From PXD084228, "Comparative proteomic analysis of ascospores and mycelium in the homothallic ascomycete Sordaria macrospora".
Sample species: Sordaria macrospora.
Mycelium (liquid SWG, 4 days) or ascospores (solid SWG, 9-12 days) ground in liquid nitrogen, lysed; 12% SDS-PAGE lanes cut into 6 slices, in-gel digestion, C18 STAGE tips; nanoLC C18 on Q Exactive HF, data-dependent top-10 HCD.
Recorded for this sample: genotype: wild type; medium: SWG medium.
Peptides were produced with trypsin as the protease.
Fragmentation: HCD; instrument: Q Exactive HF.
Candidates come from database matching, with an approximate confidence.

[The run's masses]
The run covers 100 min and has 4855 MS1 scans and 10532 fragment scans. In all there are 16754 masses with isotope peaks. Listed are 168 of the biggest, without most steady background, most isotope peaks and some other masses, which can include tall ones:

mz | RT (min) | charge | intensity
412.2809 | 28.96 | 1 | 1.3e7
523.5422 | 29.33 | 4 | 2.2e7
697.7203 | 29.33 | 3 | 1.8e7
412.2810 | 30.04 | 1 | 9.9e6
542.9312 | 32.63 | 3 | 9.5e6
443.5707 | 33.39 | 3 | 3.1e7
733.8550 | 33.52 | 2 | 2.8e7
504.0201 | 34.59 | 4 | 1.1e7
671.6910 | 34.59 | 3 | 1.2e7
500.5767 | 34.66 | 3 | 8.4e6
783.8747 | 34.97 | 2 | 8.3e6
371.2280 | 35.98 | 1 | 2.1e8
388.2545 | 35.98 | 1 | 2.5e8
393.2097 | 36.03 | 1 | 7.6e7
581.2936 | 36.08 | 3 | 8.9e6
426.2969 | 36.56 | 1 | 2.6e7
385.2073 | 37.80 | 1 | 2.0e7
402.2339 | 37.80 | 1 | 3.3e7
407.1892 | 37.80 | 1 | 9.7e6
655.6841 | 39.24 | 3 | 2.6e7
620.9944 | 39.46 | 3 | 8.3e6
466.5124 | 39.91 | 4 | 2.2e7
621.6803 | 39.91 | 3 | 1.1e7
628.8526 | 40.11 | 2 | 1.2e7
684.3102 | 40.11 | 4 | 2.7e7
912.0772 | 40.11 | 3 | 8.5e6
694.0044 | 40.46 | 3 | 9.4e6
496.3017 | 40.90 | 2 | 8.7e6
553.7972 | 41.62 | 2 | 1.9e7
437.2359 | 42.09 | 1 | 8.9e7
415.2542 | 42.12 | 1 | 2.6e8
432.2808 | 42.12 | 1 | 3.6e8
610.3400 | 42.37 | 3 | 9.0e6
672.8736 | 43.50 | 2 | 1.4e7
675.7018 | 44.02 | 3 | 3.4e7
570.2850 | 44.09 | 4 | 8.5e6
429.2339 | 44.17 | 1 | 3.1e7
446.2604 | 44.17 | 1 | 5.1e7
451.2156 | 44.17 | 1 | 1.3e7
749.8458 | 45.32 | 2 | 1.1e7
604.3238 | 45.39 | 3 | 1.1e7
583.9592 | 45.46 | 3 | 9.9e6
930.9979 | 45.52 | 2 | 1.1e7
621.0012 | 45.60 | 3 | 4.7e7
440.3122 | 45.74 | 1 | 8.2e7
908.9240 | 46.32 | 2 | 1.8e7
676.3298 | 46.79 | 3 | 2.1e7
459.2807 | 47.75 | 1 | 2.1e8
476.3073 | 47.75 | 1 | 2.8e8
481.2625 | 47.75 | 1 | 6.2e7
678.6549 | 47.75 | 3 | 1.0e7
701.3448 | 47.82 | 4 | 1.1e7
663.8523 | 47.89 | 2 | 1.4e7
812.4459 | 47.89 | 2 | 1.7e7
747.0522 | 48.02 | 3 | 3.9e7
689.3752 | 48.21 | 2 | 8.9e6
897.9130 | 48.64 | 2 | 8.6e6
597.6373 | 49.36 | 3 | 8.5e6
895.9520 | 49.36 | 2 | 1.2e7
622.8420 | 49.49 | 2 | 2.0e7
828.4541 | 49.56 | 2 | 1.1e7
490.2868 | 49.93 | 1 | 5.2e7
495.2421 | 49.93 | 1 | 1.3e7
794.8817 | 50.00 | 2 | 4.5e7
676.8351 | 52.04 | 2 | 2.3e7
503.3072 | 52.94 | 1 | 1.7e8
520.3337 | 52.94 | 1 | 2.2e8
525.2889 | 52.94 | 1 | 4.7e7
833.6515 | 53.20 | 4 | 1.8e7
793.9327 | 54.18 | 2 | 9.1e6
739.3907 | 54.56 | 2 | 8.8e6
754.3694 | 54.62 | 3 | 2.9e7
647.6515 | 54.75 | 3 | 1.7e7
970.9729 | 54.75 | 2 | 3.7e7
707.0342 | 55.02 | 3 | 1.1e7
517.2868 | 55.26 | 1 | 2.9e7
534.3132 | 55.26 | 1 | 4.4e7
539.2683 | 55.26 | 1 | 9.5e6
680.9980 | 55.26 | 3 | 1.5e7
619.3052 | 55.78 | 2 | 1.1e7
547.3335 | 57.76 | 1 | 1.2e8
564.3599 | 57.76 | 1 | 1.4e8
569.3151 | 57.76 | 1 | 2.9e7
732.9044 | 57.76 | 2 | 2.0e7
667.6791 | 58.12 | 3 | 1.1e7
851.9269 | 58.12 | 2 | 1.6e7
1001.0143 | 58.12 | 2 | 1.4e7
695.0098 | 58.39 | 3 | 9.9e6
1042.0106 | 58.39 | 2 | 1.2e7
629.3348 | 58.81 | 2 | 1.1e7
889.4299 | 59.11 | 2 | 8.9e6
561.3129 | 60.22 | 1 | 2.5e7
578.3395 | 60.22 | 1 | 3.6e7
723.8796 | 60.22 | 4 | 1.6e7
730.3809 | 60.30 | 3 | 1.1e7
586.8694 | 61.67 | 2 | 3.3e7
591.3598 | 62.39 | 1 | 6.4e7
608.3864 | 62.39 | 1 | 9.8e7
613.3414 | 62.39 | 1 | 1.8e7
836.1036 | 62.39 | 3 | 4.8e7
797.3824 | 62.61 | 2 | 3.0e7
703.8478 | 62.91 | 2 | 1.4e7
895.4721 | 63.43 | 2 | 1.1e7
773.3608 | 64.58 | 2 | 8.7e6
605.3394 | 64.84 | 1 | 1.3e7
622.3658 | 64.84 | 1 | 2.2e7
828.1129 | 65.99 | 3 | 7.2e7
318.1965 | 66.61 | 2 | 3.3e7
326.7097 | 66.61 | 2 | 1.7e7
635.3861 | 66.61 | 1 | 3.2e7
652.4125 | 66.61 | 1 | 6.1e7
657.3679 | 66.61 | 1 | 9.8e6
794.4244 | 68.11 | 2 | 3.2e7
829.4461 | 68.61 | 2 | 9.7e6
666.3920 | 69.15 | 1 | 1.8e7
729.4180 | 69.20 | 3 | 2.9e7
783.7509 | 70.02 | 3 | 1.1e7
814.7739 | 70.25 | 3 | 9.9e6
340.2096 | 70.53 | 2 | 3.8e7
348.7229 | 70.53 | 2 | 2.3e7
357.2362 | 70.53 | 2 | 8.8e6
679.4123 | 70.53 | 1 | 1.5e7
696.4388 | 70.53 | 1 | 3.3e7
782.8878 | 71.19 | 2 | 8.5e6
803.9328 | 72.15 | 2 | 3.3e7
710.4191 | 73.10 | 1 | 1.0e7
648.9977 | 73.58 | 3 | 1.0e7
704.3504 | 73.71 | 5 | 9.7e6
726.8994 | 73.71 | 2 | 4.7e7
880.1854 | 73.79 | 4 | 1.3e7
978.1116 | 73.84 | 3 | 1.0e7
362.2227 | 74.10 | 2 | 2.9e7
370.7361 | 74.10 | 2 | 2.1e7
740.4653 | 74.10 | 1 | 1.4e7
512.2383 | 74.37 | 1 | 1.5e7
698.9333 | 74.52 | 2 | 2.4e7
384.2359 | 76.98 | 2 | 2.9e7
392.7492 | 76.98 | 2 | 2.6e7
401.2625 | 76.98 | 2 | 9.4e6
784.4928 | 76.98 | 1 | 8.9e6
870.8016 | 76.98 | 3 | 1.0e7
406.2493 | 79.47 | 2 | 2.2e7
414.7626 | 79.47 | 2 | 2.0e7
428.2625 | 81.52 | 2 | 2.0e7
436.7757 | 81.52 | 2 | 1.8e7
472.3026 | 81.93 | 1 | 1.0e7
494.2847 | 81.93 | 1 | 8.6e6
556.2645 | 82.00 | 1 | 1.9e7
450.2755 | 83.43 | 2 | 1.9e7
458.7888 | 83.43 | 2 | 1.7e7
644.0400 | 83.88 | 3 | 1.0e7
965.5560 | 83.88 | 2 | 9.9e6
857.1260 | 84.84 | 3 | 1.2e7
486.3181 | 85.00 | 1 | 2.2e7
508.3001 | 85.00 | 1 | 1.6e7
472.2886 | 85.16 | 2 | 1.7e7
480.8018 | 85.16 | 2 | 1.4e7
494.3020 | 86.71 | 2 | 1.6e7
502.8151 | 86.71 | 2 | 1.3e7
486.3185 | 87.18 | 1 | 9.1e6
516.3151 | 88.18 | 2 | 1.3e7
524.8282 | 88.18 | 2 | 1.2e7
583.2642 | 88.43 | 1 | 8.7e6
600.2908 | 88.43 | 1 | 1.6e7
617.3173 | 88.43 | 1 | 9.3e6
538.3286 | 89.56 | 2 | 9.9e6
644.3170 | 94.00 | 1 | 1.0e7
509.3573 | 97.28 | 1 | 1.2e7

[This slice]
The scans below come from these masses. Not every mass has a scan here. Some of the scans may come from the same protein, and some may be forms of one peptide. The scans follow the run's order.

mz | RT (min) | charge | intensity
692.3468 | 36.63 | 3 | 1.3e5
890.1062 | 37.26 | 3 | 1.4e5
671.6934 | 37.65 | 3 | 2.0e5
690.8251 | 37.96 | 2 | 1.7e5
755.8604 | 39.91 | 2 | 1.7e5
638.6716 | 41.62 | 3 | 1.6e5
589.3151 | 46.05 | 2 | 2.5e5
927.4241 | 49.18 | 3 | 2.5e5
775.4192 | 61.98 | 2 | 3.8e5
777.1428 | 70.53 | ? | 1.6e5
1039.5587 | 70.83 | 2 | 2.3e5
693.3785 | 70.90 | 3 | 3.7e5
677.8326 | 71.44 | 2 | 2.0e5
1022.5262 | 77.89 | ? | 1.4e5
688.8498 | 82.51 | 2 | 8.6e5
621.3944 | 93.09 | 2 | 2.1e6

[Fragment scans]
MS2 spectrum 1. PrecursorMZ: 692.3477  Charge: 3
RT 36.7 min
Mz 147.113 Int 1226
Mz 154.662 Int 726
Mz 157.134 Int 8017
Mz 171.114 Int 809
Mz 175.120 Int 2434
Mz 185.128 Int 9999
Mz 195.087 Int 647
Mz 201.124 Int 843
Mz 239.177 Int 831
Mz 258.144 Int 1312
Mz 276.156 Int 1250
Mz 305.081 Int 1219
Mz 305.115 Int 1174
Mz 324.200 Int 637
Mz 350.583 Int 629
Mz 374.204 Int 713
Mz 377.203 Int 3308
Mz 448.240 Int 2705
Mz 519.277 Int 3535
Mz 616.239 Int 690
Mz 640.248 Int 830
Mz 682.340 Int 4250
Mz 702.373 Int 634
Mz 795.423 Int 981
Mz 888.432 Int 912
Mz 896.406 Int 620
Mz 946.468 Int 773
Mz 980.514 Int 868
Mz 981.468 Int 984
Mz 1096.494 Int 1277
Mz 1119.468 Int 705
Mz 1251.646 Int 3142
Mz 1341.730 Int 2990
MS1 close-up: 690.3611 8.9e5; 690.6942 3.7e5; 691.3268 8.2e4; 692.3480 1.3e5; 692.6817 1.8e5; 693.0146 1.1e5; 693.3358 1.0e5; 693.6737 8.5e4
Candidate: IAVEGC[Carbamidomethyl]GHGTLNAIYAATEK [secure, 99%]
Ions assigned: y1 = 147.113; y2 = 276.156; y3 = 377.203; y4 = 448.240; y5 = 519.277; y6 = 682.340; y7 = 795.423; y9 = 980.514; y12 = 1251.646; y19 2+ = 981.468; b2 = 185.128; y2-H2O = 258.144; a2 = 157.134; internal AV = 171.114; internal GH = 195.087

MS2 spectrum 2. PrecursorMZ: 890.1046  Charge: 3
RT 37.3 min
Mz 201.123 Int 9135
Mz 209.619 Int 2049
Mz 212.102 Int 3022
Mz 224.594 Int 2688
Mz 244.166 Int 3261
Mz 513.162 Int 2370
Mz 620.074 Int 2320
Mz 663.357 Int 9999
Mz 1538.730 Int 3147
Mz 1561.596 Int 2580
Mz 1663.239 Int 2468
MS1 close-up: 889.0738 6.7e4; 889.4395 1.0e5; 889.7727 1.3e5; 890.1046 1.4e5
Candidate: SLLPASFSNPNPQSSYNAQPHGGAPK as its M+2 isotope [outside chance, 35%]; SLLPASFSN[Deamidated]PNPQSSYNAQPHGGAPK as its M+1 isotope [outside chance, 10%]; SLLPASFSNPN[Deamidated]PQSSYNAQPHGGAPK as its M+1 isotope [outside chance, 10%]; anything else [uncertain, 45%]
Ions assigned for the first candidate: y2 = 244.166; y7 = 663.357; y15 = 1538.730; b2 = 201.123; internal NP = 212.102

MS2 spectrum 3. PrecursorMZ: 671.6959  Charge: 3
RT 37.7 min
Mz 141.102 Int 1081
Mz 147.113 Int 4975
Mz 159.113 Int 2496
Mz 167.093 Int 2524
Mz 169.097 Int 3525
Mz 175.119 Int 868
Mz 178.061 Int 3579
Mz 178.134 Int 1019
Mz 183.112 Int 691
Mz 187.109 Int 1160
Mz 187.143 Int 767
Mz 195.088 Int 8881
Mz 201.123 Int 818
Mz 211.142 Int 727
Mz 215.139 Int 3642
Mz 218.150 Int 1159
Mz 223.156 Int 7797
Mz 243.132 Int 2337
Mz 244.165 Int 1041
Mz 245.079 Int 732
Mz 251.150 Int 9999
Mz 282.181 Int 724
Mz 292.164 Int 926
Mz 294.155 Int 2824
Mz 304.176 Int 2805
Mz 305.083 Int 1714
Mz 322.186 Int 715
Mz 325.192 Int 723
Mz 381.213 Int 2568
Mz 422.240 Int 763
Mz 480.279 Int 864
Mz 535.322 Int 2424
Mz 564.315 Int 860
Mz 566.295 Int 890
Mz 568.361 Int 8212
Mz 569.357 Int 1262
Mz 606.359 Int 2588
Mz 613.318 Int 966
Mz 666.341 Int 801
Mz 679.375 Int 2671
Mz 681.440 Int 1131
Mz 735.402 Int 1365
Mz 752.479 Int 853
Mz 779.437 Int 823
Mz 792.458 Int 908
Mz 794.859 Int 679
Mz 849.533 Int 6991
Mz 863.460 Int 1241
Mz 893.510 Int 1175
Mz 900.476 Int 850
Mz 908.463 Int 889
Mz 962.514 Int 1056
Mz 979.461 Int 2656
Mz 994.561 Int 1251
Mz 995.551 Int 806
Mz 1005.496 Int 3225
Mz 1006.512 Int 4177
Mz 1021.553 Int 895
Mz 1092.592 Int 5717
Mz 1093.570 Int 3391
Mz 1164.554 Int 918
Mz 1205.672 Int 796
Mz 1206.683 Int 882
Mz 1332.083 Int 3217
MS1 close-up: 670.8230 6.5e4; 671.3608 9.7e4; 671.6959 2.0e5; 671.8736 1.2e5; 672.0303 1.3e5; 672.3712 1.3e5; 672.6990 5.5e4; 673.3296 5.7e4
Candidate: PPNLLAEDENAPALPARPK [secure, 99%]
Ions assigned: y1 = 147.113; y2 = 244.165; y5 = 568.361; y6 = 681.440; y7 = 752.479; y8 = 849.533; b4 = 422.240; b5 = 535.322; b6 = 606.359; b7 = 735.402; b9 = 979.461; b11 = 1164.554; internal PAL = 282.181

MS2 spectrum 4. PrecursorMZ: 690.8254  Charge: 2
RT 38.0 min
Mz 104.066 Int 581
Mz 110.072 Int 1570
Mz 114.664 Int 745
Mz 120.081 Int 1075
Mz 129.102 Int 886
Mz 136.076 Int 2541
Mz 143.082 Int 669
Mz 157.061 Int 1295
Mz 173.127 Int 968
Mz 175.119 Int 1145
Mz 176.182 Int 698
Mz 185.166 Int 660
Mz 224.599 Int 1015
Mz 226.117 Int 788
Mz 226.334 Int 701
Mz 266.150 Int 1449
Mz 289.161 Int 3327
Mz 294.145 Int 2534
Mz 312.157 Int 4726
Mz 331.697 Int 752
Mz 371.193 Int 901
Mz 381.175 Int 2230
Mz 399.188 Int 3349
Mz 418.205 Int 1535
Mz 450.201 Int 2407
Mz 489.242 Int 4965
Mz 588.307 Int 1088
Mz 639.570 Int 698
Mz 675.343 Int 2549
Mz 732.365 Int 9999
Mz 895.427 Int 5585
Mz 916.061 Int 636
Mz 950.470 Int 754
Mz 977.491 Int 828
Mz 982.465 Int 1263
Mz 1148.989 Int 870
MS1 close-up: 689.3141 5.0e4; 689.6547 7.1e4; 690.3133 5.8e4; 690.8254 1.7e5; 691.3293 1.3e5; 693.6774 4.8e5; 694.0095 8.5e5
Candidate: [Gln->pyro-Glu]-QSLSSYGSVAENR [secure, 99%]
Ions assigned: y1 = 175.119; y2 = 289.161; y3 = 418.205; y4 = 489.242; y5 = 588.307; y6 = 675.343; y7 = 732.365; y8 = 895.427; y9 = 982.465; b3 = 312.157; b4 = 399.188; b3-H2O = 294.145; b4-H2O = 381.175; a4 = 371.193; Imm-Y = 136.076

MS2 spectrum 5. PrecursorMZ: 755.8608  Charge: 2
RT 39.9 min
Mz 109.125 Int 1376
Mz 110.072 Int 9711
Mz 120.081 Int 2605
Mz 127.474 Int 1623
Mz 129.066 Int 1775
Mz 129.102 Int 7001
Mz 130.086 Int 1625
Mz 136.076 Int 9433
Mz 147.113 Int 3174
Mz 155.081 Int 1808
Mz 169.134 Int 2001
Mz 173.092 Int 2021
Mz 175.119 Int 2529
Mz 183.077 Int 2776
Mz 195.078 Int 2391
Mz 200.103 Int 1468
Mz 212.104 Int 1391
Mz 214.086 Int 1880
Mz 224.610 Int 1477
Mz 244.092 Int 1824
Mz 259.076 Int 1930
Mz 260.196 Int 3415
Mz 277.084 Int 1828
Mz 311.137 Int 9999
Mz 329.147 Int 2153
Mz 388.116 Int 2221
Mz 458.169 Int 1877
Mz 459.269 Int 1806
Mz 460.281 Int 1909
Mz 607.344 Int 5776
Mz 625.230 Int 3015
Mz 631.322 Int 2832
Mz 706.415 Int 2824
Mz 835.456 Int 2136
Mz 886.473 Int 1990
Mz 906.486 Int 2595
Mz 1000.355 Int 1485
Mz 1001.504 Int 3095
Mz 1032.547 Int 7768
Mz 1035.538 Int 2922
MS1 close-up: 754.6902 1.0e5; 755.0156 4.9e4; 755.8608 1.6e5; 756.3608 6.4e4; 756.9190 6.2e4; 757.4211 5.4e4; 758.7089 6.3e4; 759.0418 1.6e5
Candidate: EAQM[Oxidation]EAEVFAEIK [secure, 99%]
Ions assigned: y1 = 147.113; y2 = 260.196; y4 = 460.281; y5 = 607.344; y6 = 706.415; y7 = 835.456; y8 = 906.486; y9 = 1035.538; b3 = 329.147; y1-H2O = 129.102; y1-NH3 = 130.086; b2-H2O = 183.077; b3-H2O = 311.137; b4-H2O = 458.169; a2 = 173.092; Imm-F = 120.081

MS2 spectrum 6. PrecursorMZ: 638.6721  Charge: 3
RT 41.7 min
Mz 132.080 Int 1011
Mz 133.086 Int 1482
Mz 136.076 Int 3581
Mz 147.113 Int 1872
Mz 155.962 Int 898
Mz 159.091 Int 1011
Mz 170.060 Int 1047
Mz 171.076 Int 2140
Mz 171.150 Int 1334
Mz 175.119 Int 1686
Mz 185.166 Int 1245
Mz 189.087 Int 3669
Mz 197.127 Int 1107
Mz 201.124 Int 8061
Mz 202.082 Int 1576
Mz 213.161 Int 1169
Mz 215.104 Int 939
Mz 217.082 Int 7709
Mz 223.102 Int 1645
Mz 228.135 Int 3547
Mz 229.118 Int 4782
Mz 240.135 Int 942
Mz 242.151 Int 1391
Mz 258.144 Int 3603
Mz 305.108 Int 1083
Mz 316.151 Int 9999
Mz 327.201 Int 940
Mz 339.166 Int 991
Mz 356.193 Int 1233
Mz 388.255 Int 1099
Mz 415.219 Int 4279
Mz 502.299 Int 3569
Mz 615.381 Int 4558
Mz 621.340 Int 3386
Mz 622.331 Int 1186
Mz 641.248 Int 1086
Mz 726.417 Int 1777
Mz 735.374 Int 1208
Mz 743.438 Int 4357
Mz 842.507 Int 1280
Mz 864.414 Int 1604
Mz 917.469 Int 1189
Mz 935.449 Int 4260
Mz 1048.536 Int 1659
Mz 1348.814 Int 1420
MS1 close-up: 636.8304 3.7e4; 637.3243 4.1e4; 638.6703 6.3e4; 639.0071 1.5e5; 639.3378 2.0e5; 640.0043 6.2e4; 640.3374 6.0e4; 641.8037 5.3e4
Candidate: TDVVINSNNDVQINLQK [secure, 99%]
Ions assigned: y1 = 147.113; y3 = 388.255; y4 = 502.299; y5 = 615.381; y6 = 743.438; y7 = 842.507; b2 = 217.082; b3 = 316.151; b4 = 415.219; y2-NH3 = 258.144; y6-NH3 = 726.417; a2 = 189.087; internal VI-CO = 185.166; internal NS = 202.082; internal VI = 213.161; internal DV = 215.104; internal IN = 228.135; internal QI = 242.151; internal VIN = 327.201; internal QIN = 356.193

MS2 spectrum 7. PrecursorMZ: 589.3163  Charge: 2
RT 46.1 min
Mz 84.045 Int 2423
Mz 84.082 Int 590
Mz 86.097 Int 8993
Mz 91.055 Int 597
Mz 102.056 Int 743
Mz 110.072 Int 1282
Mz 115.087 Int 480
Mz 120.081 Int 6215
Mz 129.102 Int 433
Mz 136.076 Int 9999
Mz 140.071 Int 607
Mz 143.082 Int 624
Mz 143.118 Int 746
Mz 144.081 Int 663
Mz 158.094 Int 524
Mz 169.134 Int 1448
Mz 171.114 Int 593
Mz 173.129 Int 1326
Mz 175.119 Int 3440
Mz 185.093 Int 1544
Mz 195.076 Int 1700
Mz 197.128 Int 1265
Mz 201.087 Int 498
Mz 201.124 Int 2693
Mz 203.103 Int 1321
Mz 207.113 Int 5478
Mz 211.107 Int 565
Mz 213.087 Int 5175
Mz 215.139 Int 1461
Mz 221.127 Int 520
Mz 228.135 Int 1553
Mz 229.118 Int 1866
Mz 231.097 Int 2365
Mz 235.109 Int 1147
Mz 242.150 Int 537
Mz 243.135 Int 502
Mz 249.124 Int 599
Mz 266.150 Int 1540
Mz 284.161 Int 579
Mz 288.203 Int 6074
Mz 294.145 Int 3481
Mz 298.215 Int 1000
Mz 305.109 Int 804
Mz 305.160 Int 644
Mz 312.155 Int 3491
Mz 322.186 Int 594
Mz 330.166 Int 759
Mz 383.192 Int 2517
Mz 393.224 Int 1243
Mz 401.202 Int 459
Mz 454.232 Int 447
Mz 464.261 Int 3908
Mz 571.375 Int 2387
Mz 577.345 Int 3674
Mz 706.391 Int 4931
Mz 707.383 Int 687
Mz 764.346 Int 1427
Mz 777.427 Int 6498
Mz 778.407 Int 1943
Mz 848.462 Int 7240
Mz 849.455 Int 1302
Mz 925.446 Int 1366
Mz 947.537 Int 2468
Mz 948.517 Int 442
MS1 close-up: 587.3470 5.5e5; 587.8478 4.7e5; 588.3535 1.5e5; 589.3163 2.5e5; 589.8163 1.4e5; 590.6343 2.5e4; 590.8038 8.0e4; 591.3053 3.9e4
Candidate: ETVAAEIAAFR [secure, 99%]
Ions assigned: y1 = 175.119; y2 = 322.186; y3 = 393.224; y4 = 464.261; y5 = 577.345; y6 = 706.391; y7 = 777.427; y8 = 848.462; y9 = 947.537; b2 = 231.097; b3 = 330.166; b4 = 401.202; y1-NH3 = 158.094; y2-NH3 = 305.160; b2-H2O = 213.087; b3-H2O = 312.155; b4-H2O = 383.192; b5-H2O = 454.232; a1 = 102.056; a2 = 203.103; internal AA-CO = 115.087; internal AA = 143.082; internal VA-CO = 143.118; internal VA = 171.114; internal TV-CO = 173.129; internal AE = 201.087; internal TV = 201.124; internal EI-CO = 215.139; internal VAA = 242.150; internal EI = 243.135; Imm-E-H2O = 84.045; Imm-L/I = 86.097; Imm-F = 120.081

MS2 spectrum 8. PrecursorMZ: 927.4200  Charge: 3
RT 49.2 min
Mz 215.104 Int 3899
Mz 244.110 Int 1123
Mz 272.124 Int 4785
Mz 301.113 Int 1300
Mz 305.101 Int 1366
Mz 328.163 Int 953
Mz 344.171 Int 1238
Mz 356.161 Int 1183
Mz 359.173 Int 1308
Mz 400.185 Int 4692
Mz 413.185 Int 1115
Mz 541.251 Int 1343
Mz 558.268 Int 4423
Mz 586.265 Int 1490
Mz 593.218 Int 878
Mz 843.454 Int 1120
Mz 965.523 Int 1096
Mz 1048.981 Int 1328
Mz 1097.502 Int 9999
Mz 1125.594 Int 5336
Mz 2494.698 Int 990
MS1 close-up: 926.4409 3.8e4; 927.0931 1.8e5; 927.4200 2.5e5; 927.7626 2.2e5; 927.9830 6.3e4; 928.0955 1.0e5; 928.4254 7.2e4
Candidate: DVGAGWPGNNSTDEEREISGGEVFTR as its M+1 isotope [uncertain, 60%]; anything else [uncertain, 40%]
Ions assigned: y19 2+ = 1048.981; y20 2+ = 1097.502; b2 = 215.104; b3 = 272.124; b5 = 400.185; b6 = 586.265; a6 = 558.268; internal GW = 244.110

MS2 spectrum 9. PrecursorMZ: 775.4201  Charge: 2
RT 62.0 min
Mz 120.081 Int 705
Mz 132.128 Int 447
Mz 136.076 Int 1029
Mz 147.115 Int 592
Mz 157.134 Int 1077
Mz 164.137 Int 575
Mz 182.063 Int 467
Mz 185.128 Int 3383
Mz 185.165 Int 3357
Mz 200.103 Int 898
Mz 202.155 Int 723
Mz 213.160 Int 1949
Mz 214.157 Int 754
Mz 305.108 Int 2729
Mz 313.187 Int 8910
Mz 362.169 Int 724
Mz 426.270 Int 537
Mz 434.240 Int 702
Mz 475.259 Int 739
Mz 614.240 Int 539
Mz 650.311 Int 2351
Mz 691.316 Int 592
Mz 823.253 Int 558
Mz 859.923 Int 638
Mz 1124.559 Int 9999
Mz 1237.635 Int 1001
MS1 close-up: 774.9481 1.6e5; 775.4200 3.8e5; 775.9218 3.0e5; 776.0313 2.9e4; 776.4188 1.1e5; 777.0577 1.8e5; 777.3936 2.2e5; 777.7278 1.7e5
Candidate: LAQLPTYLSEWTK [secure, 99%]
Ions assigned: y1 = 147.115; y3 = 434.240; y5 = 650.311; y9 = 1124.559; y10 = 1237.635; b2 = 185.128; b3 = 313.187; b4 = 426.270; a2 = 157.134; internal AQ = 200.103; internal PTY = 362.169; Imm-Y = 136.076

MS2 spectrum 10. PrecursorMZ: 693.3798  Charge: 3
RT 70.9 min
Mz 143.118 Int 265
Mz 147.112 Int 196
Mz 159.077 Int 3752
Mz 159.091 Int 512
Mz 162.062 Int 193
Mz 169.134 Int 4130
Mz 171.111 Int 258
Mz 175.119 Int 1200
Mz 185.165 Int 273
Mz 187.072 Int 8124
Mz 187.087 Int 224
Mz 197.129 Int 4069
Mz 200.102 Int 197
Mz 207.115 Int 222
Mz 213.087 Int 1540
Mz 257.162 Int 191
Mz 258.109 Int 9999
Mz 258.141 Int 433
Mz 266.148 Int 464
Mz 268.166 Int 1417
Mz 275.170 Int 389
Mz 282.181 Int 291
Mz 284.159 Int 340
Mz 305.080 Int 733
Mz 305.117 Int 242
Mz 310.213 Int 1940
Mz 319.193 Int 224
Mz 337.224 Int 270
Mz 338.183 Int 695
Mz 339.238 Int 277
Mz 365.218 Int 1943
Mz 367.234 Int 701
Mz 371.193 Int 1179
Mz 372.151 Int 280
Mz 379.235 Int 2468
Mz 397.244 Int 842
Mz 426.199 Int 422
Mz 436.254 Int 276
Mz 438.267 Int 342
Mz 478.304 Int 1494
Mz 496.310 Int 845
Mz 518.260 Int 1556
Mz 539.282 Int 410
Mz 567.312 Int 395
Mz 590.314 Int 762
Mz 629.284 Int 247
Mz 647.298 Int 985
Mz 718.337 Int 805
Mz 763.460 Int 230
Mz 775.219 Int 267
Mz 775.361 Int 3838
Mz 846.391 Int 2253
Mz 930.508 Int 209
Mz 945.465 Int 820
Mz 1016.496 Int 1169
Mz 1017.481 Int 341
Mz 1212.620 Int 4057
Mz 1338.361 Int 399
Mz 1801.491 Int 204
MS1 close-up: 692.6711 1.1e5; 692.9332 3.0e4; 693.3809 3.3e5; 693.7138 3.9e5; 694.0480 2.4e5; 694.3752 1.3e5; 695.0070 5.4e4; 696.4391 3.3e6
Candidate: DAALPVISVPVAVAGAEGGEQK [secure, 99%]
Ions assigned: y1 = 147.112; y2 = 275.170; y5 = 518.260; y6 = 647.298; y7 = 718.337; y8 = 775.361; y9 = 846.391; y10 = 945.465; y11 = 1016.496; y13 = 1212.620; b2 = 187.072; b3 = 258.109; b4 = 371.193; b6 = 567.312; y2-H2O = 257.162; y2-NH3 = 258.141; y6-H2O = 629.284; a2 = 159.077; internal VA-CO = 143.118; internal PV-CO = 169.134; internal VA = 171.111; internal PV = 197.129; internal AGA = 200.102; internal SVP-H2O = 266.148; internal PVA = 268.166; internal ALP = 282.181; internal SVP = 284.159; internal LPV = 310.213; internal VPVA = 367.234; internal GGEQ = 372.151; internal PVIS = 397.244; internal PVISV = 496.310

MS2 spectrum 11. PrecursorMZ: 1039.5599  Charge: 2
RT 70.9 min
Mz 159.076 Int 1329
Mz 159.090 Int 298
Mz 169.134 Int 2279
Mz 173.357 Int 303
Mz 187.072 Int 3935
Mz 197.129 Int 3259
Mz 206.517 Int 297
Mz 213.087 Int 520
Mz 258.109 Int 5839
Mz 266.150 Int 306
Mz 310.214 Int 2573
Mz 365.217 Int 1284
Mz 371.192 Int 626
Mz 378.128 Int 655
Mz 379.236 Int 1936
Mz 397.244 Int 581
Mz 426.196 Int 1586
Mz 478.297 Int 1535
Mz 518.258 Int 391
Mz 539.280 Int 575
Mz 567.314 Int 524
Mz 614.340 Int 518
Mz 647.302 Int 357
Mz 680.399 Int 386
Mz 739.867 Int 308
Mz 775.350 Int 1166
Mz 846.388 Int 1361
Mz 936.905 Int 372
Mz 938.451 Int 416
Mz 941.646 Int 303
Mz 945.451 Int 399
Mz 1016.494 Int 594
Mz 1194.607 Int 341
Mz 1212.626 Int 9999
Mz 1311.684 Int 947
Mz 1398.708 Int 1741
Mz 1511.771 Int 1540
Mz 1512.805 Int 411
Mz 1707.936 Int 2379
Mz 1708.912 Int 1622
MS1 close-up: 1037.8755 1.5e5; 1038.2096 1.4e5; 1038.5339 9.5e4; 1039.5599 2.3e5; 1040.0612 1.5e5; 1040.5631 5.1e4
The same neutral mass as scan 10, at another charge and at about the same time. Shared peaks include that scan's b6, y5, y6, y8, y9, y10, y11 and y13.
Candidate: DAALPVISVPVAVAGAEGGEQK [secure, 99%]
Ions assigned: y5 = 518.258; y6 = 647.302; y8 = 775.350; y9 = 846.388; y10 = 945.451; y11 = 1016.494; y13 = 1212.626; y14 = 1311.684; y15 = 1398.708; y18 = 1707.936; b2 = 187.072; b3 = 258.109; b4 = 371.192; b6 = 567.314; b7 = 680.399; y13-H2O = 1194.607; a2 = 159.076; internal PV-CO = 169.134; internal PV = 197.129; internal LPV = 310.214; internal PVIS = 397.244

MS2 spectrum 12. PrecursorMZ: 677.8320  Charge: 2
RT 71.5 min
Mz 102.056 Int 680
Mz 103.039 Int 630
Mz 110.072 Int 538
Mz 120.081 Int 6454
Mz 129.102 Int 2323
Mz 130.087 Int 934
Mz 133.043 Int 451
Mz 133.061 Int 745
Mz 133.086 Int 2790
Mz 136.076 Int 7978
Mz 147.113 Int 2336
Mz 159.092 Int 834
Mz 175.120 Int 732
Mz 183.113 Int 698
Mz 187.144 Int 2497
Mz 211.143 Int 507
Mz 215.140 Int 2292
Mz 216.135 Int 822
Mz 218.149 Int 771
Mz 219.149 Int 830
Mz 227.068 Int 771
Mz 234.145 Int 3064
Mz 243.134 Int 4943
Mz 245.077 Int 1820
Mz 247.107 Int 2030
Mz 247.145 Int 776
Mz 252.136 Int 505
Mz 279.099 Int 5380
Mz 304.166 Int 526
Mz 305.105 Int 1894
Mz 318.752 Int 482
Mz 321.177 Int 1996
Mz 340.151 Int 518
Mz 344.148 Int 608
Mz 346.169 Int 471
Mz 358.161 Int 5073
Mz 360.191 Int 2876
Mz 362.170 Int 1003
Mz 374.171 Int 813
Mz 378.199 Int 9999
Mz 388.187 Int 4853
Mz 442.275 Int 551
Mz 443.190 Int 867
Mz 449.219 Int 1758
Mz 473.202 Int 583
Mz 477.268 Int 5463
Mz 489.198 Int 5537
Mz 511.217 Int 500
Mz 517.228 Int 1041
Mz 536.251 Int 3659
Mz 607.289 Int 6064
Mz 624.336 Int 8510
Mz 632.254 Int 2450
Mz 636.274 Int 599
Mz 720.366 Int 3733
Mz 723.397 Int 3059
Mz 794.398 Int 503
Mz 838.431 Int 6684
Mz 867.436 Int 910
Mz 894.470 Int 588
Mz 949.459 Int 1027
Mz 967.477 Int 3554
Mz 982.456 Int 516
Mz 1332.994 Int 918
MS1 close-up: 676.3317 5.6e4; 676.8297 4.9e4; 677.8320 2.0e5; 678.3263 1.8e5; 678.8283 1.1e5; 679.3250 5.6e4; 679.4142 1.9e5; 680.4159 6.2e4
Candidate: [Gln->pyro-Glu]-QYLEDVFVGSSK [secure, 99%]
Ions assigned: y1 = 147.113; y2 = 234.145; y3 = 321.177; y4 = 378.199; y5 = 477.268; y6 = 624.336; y7 = 723.397; y8 = 838.431; y9 = 967.477; b3 = 388.187; b4 = 517.228; b5 = 632.254; y1-H2O = 129.102; y1-NH3 = 130.087; y2-H2O = 216.135; y9-H2O = 949.459; a2 = 247.107; a3 = 360.191; internal LE-CO = 215.140; internal VF-CO = 219.149; internal ED-H2O = 227.068; internal LE = 243.134; internal ED = 245.077; internal VF = 247.145; internal FVG = 304.166; internal LED-H2O = 340.151; internal EDV = 344.148; internal LED = 358.161; internal DVF = 362.170; Imm-E = 102.056; Imm-F = 120.081; Imm-Y = 136.076

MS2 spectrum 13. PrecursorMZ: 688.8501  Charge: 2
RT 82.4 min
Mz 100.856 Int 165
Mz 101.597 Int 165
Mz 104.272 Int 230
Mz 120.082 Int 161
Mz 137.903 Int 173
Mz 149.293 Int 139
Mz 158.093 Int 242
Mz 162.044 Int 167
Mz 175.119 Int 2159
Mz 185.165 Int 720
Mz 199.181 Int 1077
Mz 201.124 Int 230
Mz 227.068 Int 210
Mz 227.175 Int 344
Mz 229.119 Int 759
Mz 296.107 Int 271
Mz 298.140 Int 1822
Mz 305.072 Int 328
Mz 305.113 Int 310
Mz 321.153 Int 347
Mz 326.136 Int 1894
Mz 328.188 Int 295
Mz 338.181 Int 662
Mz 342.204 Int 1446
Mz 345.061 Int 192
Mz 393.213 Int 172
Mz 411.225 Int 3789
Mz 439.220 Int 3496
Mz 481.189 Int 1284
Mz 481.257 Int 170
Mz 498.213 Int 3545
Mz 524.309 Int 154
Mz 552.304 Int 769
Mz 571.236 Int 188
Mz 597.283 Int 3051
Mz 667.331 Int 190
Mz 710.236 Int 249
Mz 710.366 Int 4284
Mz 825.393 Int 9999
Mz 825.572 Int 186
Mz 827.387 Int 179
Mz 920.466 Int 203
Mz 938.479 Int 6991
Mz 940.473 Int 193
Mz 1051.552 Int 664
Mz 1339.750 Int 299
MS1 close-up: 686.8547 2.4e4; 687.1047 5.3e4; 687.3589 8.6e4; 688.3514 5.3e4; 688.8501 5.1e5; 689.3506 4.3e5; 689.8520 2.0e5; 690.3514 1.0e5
Candidate: no peptide assigned

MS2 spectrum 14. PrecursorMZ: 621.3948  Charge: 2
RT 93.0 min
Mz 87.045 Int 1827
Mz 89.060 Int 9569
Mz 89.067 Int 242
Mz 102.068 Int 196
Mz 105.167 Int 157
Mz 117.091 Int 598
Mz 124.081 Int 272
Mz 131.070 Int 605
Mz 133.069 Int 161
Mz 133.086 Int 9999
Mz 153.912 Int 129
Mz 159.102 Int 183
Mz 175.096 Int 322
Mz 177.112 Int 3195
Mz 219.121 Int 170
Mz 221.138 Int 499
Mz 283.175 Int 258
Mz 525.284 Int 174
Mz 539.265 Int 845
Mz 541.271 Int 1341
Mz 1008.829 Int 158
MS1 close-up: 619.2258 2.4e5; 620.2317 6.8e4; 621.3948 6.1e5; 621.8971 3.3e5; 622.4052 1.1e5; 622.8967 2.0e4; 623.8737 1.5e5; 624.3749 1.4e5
Candidate: none found

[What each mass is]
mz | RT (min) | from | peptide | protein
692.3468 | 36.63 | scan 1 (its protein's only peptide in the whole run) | IAVEGC[Carbamidomethyl]GHGTLNAIYAATEK | Lariat debranching enzyme C-terminal domain-containing protein (A0A8S8ZGF0) (rests on one peptide)
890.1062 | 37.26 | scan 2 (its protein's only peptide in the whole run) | SLLPASFSNPNPQSSYNAQPHGGAPK as its M+2 isotope (only a guess) | Lariat debranching enzyme C-terminal domain-containing protein (A0A8S8ZGF0), if the peptide is right (rests on one peptide)
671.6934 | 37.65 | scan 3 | PPNLLAEDENAPALPARPK | Cytoskeleton assembly control protein SLA2 (A0A8S8ZMF4)
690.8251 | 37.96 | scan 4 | [Gln->pyro-Glu]-QSLSSYGSVAENR | Reverse transcriptase domain-containing protein (A0A8S8ZYK5)
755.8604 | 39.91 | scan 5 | EAQM[Oxidation]EAEVFAEIK | Class E vacuolar protein-sorting machinery protein HSE1 (A0A8S8ZXP3)
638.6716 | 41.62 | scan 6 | TDVVINSNNDVQINLQK | Cytoskeleton assembly control protein SLA2 (A0A8S8ZMF4)
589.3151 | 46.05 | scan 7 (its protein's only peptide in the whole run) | ETVAAEIAAFR | PWI domain-containing protein (A0A8S8ZV97) (rests on one peptide)
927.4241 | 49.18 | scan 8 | DVGAGWPGNNSTDEEREISGGEVFTR as its M+1 isotope (uncertain) | Chromatin remodeling complex subunit (A0A8S8ZGI1), if the peptide is right
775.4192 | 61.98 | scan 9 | LAQLPTYLSEWTK | Chromatin remodeling complex subunit (A0A8S8ZGI1)
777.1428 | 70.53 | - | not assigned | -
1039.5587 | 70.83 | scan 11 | DAALPVISVPVAVAGAEGGEQK | Chromatin remodeling complex subunit (A0A8S8ZGI1)
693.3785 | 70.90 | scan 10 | DAALPVISVPVAVAGAEGGEQK | Chromatin remodeling complex subunit (A0A8S8ZGI1)
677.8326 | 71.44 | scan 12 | [Gln->pyro-Glu]-QYLEDVFVGSSK | Reverse transcriptase domain-containing protein (A0A8S8ZYK5)
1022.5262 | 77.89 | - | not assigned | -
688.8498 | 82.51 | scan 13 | not assigned | -
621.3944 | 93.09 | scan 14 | probably an ethoxylated polymer, in a series 44.026 Da apart in neutral mass | -

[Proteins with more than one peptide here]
- Scans 3 and 6: 2 peptides of Cytoskeleton assembly control protein SLA2 (SMACR_05400, A0A8S8ZMF4). These scans cover residues 266-284 and 780-796 of its 1053 residues.
- Scans 4 and 12: 2 peptides of Reverse transcriptase domain-containing protein (SMACR_06591, A0A8S8ZYK5). These scans cover residues 175-186 and 347-359 of its 888 residues.
- Scans 9, 10 and 11: 2 peptides of Chromatin remodeling complex subunit (SMACR_09332, A0A8S8ZGI1). These scans cover residues 63-84 and 684-696 of its 754 residues. Scan 8 may belong here too.